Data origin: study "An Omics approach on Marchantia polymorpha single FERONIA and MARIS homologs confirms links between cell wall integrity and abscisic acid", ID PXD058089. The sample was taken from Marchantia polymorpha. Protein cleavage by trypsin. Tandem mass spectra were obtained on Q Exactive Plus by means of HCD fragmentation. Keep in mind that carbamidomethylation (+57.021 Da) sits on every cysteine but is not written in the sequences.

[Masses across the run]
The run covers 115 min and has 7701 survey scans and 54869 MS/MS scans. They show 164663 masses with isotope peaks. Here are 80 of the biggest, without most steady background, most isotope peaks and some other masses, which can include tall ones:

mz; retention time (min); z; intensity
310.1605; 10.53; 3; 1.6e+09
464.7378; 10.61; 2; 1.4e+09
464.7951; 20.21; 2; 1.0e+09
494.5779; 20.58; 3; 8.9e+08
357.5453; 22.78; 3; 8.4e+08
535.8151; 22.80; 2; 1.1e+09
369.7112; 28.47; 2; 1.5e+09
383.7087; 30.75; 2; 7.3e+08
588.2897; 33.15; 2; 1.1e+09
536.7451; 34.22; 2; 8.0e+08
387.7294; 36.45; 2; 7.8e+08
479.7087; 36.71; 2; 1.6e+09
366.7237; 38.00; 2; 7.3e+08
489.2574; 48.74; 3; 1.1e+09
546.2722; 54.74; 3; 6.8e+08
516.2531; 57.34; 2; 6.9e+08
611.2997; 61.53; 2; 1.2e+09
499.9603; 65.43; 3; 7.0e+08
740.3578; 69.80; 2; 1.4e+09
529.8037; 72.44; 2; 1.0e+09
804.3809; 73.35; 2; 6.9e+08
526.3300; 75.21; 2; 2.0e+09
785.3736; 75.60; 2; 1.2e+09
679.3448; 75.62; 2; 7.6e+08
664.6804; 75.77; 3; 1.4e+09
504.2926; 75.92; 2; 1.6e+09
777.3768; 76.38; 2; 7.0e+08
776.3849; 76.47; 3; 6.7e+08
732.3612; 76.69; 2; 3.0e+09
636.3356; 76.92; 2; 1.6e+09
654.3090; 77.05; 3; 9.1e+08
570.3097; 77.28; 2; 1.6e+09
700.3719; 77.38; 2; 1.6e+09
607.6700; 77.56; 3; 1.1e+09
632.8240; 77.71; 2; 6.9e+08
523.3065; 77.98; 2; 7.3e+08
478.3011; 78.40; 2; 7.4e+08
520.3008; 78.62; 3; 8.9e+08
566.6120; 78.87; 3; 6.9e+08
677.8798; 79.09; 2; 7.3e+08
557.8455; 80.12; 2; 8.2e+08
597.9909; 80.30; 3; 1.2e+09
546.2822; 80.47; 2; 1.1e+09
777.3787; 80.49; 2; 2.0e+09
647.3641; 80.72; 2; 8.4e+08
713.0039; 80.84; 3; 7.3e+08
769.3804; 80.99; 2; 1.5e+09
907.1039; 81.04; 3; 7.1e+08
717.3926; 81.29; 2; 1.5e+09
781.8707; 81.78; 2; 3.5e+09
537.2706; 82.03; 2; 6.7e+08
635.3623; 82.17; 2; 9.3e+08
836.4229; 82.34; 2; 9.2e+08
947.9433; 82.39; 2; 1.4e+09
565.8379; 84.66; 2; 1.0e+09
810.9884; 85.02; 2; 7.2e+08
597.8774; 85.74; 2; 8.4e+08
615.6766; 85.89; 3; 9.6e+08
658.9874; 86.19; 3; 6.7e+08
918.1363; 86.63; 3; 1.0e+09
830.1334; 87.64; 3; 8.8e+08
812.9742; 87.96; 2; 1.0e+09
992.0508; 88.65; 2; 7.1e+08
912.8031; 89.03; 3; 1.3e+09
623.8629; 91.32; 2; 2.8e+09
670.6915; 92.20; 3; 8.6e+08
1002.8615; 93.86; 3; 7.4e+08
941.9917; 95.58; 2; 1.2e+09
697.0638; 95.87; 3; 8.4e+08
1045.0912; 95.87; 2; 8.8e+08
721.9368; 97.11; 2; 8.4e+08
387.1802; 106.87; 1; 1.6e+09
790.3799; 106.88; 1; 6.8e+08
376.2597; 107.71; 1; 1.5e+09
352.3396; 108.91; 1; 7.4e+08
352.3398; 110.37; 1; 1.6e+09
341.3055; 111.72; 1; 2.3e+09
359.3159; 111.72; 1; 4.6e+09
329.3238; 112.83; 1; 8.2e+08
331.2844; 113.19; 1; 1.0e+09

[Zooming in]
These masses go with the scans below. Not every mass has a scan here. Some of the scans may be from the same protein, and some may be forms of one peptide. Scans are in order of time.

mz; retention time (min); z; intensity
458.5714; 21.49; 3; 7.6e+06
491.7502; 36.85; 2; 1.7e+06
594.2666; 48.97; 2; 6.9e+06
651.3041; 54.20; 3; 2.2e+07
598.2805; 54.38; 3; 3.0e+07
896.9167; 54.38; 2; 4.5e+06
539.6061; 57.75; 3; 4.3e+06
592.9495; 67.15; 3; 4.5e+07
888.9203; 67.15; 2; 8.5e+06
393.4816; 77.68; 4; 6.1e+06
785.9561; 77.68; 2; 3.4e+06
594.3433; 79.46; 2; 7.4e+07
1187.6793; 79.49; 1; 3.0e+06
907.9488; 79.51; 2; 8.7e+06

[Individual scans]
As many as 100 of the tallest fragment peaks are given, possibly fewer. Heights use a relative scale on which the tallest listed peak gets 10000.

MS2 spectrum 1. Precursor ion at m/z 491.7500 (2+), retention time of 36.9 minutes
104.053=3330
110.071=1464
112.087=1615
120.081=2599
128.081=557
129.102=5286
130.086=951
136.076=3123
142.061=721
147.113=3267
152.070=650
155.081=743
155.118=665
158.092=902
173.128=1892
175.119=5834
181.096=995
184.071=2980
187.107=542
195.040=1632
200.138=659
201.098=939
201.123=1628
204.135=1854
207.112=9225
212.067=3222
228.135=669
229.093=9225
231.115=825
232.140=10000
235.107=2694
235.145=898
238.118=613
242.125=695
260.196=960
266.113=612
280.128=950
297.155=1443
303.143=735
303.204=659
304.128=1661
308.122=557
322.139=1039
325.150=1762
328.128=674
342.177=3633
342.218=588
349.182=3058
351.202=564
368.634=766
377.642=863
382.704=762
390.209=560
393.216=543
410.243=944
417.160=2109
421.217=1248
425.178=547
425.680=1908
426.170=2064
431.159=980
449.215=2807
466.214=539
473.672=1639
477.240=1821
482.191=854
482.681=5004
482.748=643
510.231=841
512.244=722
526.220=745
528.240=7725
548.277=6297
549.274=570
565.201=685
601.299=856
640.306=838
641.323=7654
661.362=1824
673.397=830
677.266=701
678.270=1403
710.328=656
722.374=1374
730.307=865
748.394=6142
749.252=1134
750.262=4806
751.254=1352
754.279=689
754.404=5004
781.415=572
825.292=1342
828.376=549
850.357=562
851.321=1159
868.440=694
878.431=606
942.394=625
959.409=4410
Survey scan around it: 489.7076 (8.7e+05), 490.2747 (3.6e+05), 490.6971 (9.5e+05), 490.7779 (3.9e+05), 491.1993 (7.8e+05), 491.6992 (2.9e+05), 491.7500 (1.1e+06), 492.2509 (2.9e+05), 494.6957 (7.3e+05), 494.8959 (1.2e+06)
Peaks accounted for:
a2 207.112
y5 548.277
y7 748.394
y1 175.119
b2 235.107
immonium F 120.081
y6 661.362
y4 477.240
b3-H2O 304.128
immonium R-NH3 112.087
b3 322.139
y1-NH3 158.092
precursor-H2O++ 482.748
y8-NH3 878.431
y3 390.209
Rank 1: SFSIASSQR
Match confidence: probable, 95%
Source protein: NADPH-dependent diflavin oxidoreductase 1 (AXG93_3556s1130, A0A176WJC7)

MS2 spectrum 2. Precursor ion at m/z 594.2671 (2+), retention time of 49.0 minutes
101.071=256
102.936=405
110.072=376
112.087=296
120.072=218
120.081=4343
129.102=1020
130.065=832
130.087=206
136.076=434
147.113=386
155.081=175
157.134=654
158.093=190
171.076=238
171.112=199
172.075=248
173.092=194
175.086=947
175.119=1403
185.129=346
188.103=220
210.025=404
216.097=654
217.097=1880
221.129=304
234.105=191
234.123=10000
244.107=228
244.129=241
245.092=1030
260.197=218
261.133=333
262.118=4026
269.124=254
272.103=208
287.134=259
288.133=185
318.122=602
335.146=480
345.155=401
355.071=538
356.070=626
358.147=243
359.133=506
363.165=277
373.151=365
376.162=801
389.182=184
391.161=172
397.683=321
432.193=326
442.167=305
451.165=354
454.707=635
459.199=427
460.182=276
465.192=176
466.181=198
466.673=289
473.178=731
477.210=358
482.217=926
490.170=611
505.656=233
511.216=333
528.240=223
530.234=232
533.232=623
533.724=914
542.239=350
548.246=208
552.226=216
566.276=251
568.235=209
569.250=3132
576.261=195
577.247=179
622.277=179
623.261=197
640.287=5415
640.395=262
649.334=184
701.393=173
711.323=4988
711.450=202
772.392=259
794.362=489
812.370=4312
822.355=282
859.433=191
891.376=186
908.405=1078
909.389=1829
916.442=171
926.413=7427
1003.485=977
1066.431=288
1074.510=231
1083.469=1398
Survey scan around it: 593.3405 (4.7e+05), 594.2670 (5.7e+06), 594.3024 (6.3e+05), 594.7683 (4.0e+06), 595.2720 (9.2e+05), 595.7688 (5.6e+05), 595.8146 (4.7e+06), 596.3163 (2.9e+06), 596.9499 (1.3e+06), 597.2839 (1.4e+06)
Peaks accounted for:
a2 234.123
y8 926.413
y5 640.287
y6 711.323
immonium F 120.081
y7 812.370
b2 262.118
y4 569.250
y8-NH3 909.389
y1 175.119
y8-H2O 908.405
b2-NH3 245.092
y3 482.217
b3 376.162
NT internal 216.097
y8-H2O++ 454.707
y2-NH3 318.122
b3-NH3 359.133
y7-H2O 794.362
y2 335.146
b4-H2O 459.199
FNT-H2O internal 345.155
b4 477.210
y7-H2O++ 397.683
immonium R-NH3 112.087
FNT internal 363.165
b4-NH3 460.182
NTA internal 287.134
NTA-H2O internal 269.124
b3-H2O 358.147
TAA internal 244.129
b5-H2O 530.234
b2-H2O 244.107
y9-H2O++ 528.240
NT-CO internal 188.103
y4-NH3 552.226
b5 548.246
y5-NH3 623.261
TA internal 173.092
y1-NH3 158.093
y5-H2O 622.277
y3-NH3 465.192
TA-H2O internal 155.081
Rank 1: NFNTAASFCR
Match confidence: confident, 99%
Source protein: Coatomer subunit alpha (AXG93_3671s1210, A0A176WJ72)

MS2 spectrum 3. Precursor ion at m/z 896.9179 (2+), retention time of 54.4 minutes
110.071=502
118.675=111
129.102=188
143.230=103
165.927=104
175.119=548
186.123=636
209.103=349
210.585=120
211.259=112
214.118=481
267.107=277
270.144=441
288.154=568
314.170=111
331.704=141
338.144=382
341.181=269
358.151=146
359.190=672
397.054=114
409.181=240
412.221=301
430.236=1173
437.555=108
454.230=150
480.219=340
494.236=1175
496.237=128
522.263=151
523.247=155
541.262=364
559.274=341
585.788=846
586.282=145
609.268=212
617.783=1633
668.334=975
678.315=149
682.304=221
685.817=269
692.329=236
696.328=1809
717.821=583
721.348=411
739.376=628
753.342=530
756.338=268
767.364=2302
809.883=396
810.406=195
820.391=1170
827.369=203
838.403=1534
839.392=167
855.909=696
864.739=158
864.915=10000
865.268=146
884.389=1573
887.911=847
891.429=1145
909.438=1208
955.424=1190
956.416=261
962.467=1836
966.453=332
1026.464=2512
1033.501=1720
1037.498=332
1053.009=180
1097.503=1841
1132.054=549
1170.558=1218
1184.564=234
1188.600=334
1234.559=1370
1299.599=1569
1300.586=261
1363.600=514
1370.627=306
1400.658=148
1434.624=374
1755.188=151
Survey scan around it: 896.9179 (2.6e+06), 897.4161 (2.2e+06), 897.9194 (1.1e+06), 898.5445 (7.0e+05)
Peaks accounted for:
precursor-CH4SO++ 864.915
y10 1026.464
b8 767.364
y11 1097.503
y10-CH4SO 962.467
b7 696.328
y11-CH4SO 1033.501
y12++ 617.783
y8 884.389
b14 1299.599
b9 838.403
y12 1234.559
y12-CH4SO 1170.558
b10 909.438
y9 955.424
y4 494.236
y4-CH4SO 430.236
b9-H2O 820.391
b10-H2O 891.429
a7 668.334
precursor-H2O++ 887.911
y12-CH4SO++ 585.788
b4 359.190
y14++ 717.821
b3 288.154
y1 175.119
y15++ 753.342
y13 1363.600
immonium H 110.071
AAA internal 214.118
b3-H2O 270.144
y16++ 809.883
AEH internal 338.144
y14 1434.624
b6-H2O 541.262
HA internal 209.103
b6 559.274
b11 966.453
b12 1037.498
b5-H2O 412.221
EH internal 267.107
b4-H2O 341.181
y6 756.338
AAEH internal 409.181
y6-CH4SO 692.329
b13 1184.564
y13++ 682.304
y5 609.268
y7 827.369
a9 810.406
b7-H2O 678.315
Rank 1: SSLAAEHAAAGAFDTAM[Oxidation]R
Match confidence: confident, 99%
Source protein: Coatomer subunit alpha (AXG93_3671s1210, A0A176WJ72)

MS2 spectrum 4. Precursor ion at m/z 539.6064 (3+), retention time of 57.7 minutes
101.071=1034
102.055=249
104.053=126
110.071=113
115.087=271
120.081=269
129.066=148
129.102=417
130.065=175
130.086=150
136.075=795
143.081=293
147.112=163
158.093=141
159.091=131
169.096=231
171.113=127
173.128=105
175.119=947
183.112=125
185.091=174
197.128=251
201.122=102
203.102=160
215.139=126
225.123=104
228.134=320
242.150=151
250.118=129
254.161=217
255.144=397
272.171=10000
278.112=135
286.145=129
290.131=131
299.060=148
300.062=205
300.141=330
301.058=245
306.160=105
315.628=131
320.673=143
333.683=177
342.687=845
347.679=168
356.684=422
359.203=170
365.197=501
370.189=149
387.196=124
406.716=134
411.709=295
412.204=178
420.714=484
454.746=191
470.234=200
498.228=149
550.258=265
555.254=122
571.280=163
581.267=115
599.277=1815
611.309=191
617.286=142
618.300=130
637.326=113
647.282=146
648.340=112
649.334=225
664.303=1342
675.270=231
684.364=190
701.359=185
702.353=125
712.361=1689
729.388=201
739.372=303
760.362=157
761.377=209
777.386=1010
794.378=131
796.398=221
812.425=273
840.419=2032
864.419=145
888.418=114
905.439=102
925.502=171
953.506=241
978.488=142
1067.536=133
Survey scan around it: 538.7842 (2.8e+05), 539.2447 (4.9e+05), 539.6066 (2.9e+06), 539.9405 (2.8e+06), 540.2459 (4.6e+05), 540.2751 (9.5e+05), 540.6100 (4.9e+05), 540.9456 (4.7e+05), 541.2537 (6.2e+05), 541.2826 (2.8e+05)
Peaks accounted for:
y2 272.171
b7 840.419
b5 599.277
b6 712.361
y5 664.303
immonium Q 101.071
y6 777.386
y1 175.119
immonium Y 136.075
b7++ 420.714
b6++ 356.684
y2-NH3 255.144
b5++ 300.141
LN internal 228.134
PRDELQ internal 739.372
b7-H2O++ 411.709
a7 812.425
y4 550.258
immonium E 102.055
b8 953.506
y2-H2O 254.161
b4 470.234
PRDEL internal 611.309
a6 684.364
b7-NH3++ 412.204
a8 925.502
b6-H2O++ 347.679
a5 571.280
y6-NH3 760.362
LQ internal 242.150
PRDE internal 498.228
y5-NH3 647.282
y1-NH3 158.093
NY internal 278.112
b9 1067.536
NY-CO internal 250.118
a2 171.113
y3 387.196
b5-H2O 581.267
y7-NH3 888.418
y7 905.439
Rank 1: TPRDELQLNYDPR
Match confidence: confident, 99%
Source protein: Coatomer subunit alpha (AXG93_3671s1210, A0A176WJ72)

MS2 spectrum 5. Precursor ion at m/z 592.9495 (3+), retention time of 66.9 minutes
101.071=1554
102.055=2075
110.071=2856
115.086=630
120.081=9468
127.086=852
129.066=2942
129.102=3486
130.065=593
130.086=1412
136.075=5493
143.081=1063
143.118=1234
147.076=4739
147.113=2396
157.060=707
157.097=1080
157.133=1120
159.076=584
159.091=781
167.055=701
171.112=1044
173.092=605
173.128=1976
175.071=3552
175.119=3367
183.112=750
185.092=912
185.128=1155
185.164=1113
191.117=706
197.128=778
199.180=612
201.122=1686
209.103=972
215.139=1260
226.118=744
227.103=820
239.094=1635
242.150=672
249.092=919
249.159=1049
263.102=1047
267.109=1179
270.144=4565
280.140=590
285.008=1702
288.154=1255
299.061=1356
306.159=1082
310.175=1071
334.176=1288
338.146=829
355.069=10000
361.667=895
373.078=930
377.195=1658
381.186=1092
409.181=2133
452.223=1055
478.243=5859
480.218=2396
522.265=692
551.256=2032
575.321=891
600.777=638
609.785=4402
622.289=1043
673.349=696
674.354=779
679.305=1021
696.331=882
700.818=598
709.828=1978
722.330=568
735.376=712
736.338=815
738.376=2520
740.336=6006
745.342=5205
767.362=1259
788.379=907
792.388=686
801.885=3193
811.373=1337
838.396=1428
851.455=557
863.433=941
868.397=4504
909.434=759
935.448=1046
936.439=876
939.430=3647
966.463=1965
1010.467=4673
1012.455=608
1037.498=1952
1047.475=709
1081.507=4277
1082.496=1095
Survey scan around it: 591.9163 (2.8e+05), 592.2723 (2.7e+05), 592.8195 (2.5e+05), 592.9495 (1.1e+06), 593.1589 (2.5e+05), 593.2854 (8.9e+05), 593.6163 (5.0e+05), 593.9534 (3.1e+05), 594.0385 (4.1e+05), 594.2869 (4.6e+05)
Relative to scan 3, the neutral mass is about 15.99 Da lighter. Shared peaks include that scan's b3, b7, b8, b9, b10, b11, b12 and y1. Shifted by that mass: that scan's y4 to 478.243, y6 to 740.336, y7 to 811.373, y8 to 868.397, y9 to 939.430.
Peaks accounted for:
immonium F 120.081
y6 740.336
y4 478.243
y15++ 745.342
a2 147.076
y10 1010.467
b3-H2O 270.144
y8 868.397
y12++ 609.785
y11 1081.507
y9 939.430
b2 175.071
y1 175.119
y16++ 801.885
AG internal 129.066
immonium H 110.071
AAEH internal 409.181
immonium E 102.055
y14++ 709.828
SL-CO internal 173.128
b11 966.463
b12 1037.498
SL internal 201.122
y3 377.195
AG-CO internal 101.071
b9 838.396
y7 811.373
b8 767.362
b3 288.154
EH internal 267.109
LA internal 185.128
LA-CO internal 157.133
y2 306.159
AA internal 143.081
FD internal 263.102
HA internal 209.103
y6-H2O++ 361.667
b7 696.331
AEH internal 338.146
b16++ 736.338
b10 909.434
SL-H2O internal 183.112
b2-H2O 157.060
y12-H2O++ 600.777
AA-CO internal 115.086
TA internal 173.092
b15++ 700.818
HAA internal 280.140
y6-H2O 722.330
Rank 1: SSLAAEHAAAGAFDTAMR
Match confidence: confident, 99%
Source protein: Coatomer subunit alpha (AXG93_3671s1210, A0A176WJ72)

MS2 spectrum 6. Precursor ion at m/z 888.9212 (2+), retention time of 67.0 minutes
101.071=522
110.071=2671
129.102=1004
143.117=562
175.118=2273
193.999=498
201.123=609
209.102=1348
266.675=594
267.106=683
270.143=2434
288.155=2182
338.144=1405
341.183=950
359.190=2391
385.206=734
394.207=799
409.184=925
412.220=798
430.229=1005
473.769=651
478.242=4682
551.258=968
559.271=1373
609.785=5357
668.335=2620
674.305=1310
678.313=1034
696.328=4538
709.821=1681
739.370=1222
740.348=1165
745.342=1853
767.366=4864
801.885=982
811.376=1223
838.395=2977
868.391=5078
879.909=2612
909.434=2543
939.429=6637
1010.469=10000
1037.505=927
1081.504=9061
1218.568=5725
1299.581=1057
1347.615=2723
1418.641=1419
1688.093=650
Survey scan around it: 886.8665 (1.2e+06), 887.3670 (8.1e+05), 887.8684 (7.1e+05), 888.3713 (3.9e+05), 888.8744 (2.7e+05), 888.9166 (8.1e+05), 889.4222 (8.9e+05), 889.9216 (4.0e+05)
Same neutral mass as scan 5, at another charge and at about the same time. The peaks in common include that scan's y8, y9, y10, y11, y12++, y14++, y15++ and y16++.
Peaks accounted for:
y10 1010.469
y11 1081.504
y9 939.429
y12 1218.568
y12++ 609.785
y8 868.391
b8 767.366
y4 478.242
b7 696.328
b9 838.395
y13 1347.615
immonium H 110.071
a7 668.335
precursor-H2O++ 879.909
b10 909.434
b3-H2O 270.143
b4 359.190
y1 175.118
b3 288.155
y15++ 745.342
y14++ 709.821
y14 1418.641
AEH internal 338.144
b6 559.271
HA internal 209.102
y13++ 674.305
y7 811.376
a8 739.370
b14 1299.581
b7-H2O 678.313
b5 430.229
y16++ 801.885
b4-H2O 341.183
b12 1037.505
AAEH internal 409.184
b5-H2O 412.220
LAAE internal 385.206
EH internal 267.106
SL internal 201.123
Rank 1: SSLAAEHAAAGAFDTAMR
Match confidence: confident, 99%
Source protein: Coatomer subunit alpha (AXG93_3671s1210, A0A176WJ72)

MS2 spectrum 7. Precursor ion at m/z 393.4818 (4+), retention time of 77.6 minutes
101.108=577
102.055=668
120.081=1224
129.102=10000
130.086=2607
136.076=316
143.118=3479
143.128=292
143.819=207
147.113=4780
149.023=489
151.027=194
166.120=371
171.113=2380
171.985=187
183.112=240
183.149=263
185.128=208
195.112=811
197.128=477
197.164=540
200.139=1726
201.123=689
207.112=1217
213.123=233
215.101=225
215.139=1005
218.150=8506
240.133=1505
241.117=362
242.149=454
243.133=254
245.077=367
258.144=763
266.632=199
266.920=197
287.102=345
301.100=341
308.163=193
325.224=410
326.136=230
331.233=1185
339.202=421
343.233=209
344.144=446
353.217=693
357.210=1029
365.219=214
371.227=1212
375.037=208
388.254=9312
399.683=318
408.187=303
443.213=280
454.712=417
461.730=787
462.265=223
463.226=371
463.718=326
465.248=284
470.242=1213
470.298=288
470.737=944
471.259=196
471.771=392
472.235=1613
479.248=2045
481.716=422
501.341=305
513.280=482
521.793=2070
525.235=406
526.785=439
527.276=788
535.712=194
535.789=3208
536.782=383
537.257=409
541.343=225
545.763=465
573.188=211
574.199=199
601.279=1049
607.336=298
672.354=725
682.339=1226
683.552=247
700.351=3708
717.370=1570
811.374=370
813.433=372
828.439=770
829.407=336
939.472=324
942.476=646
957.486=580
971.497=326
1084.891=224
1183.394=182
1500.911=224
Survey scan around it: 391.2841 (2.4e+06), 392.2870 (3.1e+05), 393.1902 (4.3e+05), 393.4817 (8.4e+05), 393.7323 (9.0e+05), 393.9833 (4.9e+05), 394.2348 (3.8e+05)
Peaks accounted for:
y1-H2O 129.102
y4 388.254
y2 218.150
y1 147.113
b6 700.351
LG-CO internal 143.118
b9++ 535.789
y1-NH3 130.086
LG internal 171.113
b8++ 479.248
y2-H2O 200.139
b4 472.235
b2-H2O 240.133
b6-H2O 682.339
b8-H2O++ 470.242
y4-NH3 371.227
y3 331.233
b5 601.279
b3 357.210
EL-CO internal 215.139
b8-NH3++ 470.737
b9-NH3++ 527.276
b7 828.439
b2 258.144
a6 672.354
y2-NH3 201.123
immonium E 102.055
b8 957.486
a1 101.108
GIA internal 242.149
EVD internal 344.144
b9-H2O++ 526.785
b3-H2O 339.202
y3++ 166.120
DE internal 245.077
b2-NH3 241.117
b8-H2O 939.472
y5 501.341
VKEL internal 470.298
VDEV internal 443.213
EL internal 243.133
EVD-H2O internal 326.136
VD internal 215.101
IA internal 185.128
Rank 1: KEVDEVKELLGIAK
Match confidence: confident, 99%
Source protein: Coatomer subunit alpha (AXG93_3671s1210, A0A176WJ72)

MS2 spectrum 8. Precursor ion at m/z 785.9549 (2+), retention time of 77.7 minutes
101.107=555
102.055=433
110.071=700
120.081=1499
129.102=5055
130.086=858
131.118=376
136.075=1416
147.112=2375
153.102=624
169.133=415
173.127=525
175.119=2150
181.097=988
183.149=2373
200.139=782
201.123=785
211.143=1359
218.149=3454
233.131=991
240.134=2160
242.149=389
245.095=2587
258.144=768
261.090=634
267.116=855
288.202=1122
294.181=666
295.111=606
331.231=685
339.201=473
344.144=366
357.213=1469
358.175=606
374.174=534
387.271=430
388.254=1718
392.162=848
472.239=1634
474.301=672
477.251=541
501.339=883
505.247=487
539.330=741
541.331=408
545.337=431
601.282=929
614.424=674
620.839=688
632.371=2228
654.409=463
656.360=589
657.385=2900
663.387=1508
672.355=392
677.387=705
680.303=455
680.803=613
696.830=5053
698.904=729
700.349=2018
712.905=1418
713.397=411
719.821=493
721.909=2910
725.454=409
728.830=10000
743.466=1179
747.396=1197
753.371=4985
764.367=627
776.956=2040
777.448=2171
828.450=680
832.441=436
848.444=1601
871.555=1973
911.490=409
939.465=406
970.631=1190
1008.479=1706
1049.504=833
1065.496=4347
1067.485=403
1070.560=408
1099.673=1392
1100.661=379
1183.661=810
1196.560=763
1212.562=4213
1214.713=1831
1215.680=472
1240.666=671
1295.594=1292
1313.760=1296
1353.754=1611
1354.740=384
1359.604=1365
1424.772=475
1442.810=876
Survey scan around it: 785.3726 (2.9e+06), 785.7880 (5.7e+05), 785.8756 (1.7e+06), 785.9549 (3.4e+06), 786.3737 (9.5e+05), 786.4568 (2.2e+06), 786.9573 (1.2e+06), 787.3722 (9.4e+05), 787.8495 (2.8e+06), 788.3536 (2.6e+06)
The same neutral mass as scan 7, in a different charge state and at about the same time. The peaks in common include scan 7's b5, b6, b7, y1, y2, y3, y4 and y5.
Peaks accounted for:
y1-H2O 129.102
y2 218.149
y13++ 721.909
y12++ 657.385
y1 147.112
precursor-NH3++ 777.448
b2-H2O 240.134
precursor-H2O++ 776.956
b6 700.349
y8 871.555
y11 1214.713
y4 388.254
b4 472.239
b12 1353.754
b3 357.213
b13++ 712.905
y10 1099.673
y12 1313.760
y9 970.631
y7 743.466
b5 601.282
y5 501.339
y13 1442.810
y1-NH3 130.086
b10 1183.661
y2-NH3 201.123
y2-H2O 200.139
b2 258.144
b12++ 677.387
b11++ 620.839
y3 331.231
b7 828.450
y6 614.424
b11 1240.666
a1 101.107
b13 1424.772
b3-H2O 339.201
immonium E 102.055
y13-NH3++ 713.397
y7-H2O 725.454
y10-H2O++ 541.331
b9 1070.560
b8-H2O 939.465
a6 672.355
GIA internal 242.149
EVD internal 344.144
Rank 1: KEVDEVKELLGIAK
Match confidence: confident, 99%
Source protein: Coatomer subunit alpha (AXG93_3671s1210, A0A176WJ72)

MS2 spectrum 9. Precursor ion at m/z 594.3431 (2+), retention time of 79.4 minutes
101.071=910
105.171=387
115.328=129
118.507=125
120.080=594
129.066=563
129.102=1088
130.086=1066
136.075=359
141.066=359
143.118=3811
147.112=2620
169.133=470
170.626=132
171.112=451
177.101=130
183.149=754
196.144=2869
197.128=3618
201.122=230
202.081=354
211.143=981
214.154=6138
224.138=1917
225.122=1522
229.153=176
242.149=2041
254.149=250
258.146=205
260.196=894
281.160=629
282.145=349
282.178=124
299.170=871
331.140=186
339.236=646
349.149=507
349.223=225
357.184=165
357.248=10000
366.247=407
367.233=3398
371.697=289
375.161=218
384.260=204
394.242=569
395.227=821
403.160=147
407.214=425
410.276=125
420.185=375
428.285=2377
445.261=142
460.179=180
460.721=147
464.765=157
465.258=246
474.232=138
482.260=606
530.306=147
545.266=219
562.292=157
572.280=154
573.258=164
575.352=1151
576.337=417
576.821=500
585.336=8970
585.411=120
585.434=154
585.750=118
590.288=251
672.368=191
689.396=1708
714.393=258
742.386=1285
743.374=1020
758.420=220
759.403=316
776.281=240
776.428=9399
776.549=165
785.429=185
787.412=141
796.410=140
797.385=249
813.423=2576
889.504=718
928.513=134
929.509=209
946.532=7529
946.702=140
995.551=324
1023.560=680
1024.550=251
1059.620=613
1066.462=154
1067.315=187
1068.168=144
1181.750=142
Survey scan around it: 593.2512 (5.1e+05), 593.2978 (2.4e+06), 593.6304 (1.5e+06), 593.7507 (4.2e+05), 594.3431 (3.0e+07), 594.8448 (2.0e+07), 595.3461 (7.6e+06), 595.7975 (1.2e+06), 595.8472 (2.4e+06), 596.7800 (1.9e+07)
Peaks accounted for:
y3 357.248
y7 776.428
precursor-H2O++ 585.336
y9 946.532
a2 214.154
LG-CO internal 143.118
y1 147.112
b8-H2O 813.423
y4 428.285
b2 242.149
b2-H2O 224.138
y6 689.396
b2-NH3 225.122
b7-H2O 742.386
y5 575.352
y1-H2O 129.102
y1-NH3 130.086
b7-NH3 743.374
PL internal 211.143
a1 101.071
y2 260.196
b3 299.170
b4-NH3 395.227
PL-CO internal 183.149
y8 889.504
b10-H2O 1023.560
y3-H2O 339.236
b3-H2O 281.160
y10 1059.620
b5-NH3 482.260
immonium F 120.080
b4-H2O 394.242
SNF internal 349.149
LG internal 171.112
SNFA internal 420.185
SN internal 202.081
b3-NH3 282.145
y7-NH3 759.403
b10-NH3 1024.550
y9-NH3++ 465.258
IS internal 201.122
y7-H2O 758.420
y9-NH3 929.509
GIS internal 258.146
y6-NH3 672.368
SNF-H2O internal 331.140
y9-H2O++ 464.765
y8++ 445.261
y9-H2O 928.513
y4-H2O 410.276
APL internal 282.178
Rank 1: QLGISNFAPLK
Match confidence: confident, 99%
Source protein: Coatomer subunit alpha (AXG93_3671s1210, A0A176WJ72)

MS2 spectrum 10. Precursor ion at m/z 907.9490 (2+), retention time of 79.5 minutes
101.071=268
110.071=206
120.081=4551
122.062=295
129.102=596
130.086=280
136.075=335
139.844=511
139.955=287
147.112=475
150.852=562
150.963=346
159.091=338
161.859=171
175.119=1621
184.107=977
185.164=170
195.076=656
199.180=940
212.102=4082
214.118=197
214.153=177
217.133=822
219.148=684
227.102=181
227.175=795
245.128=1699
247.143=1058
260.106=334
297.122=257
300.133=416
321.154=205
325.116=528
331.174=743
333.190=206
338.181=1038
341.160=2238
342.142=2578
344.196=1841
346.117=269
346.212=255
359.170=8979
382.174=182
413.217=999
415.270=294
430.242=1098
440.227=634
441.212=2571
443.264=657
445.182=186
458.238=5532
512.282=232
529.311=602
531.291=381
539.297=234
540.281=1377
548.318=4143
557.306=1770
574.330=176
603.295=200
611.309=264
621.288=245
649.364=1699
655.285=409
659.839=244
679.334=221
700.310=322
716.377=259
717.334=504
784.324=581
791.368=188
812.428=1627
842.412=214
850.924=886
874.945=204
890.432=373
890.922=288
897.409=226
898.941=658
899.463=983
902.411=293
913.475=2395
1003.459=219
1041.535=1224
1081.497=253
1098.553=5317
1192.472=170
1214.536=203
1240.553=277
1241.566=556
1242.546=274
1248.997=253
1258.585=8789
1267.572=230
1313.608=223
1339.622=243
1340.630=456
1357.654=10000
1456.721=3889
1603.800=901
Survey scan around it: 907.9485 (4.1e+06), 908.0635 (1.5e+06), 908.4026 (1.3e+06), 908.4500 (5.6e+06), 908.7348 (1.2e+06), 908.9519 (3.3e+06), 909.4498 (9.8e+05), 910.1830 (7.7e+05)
Peaks accounted for:
y11 1357.654
b3 359.170
y10 1258.585
b4 458.238
y9 1098.553
immonium F 120.081
y4 548.318
b2 212.102
y12 1456.721
b3-NH3 342.142
b4-NH3 441.212
y7 913.475
b3-H2O 341.160
PFV internal 344.196
b5 557.306
PF internal 245.128
y5 649.364
y6 812.428
y1 175.119
b5-NH3 540.281
y8 1041.535
a4 430.242
FV internal 247.143
y2 338.181
a2 184.107
y13 1603.800
y14++ 850.924
PF-CO internal 217.133
a3 331.174
FV-CO internal 219.148
precursor-H2O++ 898.941
PFVV internal 443.264
b2-NH3 195.076
b4-H2O 440.227
a5 529.311
y10-NH3 1241.566
b6 717.334
y11-NH3 1340.630
y4-NH3 531.291
immonium Y 136.075
VC internal 260.106
b6-NH3 700.310
b8 902.411
CGQ internal 346.117
immonium Q 101.071
FVV internal 346.212
y10-NH3++ 621.288
b5-H2O 539.297
b11 1267.572
y11++ 679.334
b9 1003.459
y14-NH3++ 842.412
y2-NH3 321.154
PFVVC internal 603.295
VCGQ internal 445.182
Rank 1: NPFVVCGQTYTPIYR
Match confidence: confident, 99%
Source protein: Coatomer subunit alpha (AXG93_3671s1210, A0A176WJ72)

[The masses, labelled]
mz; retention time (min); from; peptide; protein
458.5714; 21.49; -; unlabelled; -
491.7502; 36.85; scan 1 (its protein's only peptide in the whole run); SFSIASSQR; NADPH-dependent diflavin oxidoreductase 1 (A0A176WJC7) (rests on one peptide)
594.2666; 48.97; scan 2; NFNTAASFCR; Coatomer subunit alpha (A0A176WJ72)
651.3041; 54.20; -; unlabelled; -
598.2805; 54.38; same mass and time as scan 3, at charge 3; SSLAAEHAAAGAFDTAM[Oxidation]R; Coatomer subunit alpha (A0A176WJ72)
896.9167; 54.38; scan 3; SSLAAEHAAAGAFDTAM[Oxidation]R; Coatomer subunit alpha (A0A176WJ72)
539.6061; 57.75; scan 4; TPRDELQLNYDPR; Coatomer subunit alpha (A0A176WJ72)
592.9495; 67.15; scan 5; SSLAAEHAAAGAFDTAMR; Coatomer subunit alpha (A0A176WJ72)
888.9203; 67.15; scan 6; SSLAAEHAAAGAFDTAMR; Coatomer subunit alpha (A0A176WJ72)
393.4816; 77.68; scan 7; KEVDEVKELLGIAK; Coatomer subunit alpha (A0A176WJ72)
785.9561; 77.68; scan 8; KEVDEVKELLGIAK; Coatomer subunit alpha (A0A176WJ72)
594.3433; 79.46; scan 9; QLGISNFAPLK; Coatomer subunit alpha (A0A176WJ72)
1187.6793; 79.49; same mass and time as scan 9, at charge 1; QLGISNFAPLK; Coatomer subunit alpha (A0A176WJ72)
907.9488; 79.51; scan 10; NPFVVCGQTYTPIYR; Coatomer subunit alpha (A0A176WJ72)

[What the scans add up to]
- Scans 2, 3, 4, 5, 6, 7, 8, 9 and 10: 6 peptides of Coatomer subunit alpha (AXG93_3671s1210, A0A176WJ72). These scans cover residues 919-936, 941-951, 1042-1055, 1110-1119 and 1144-1171 of its 1264 residues.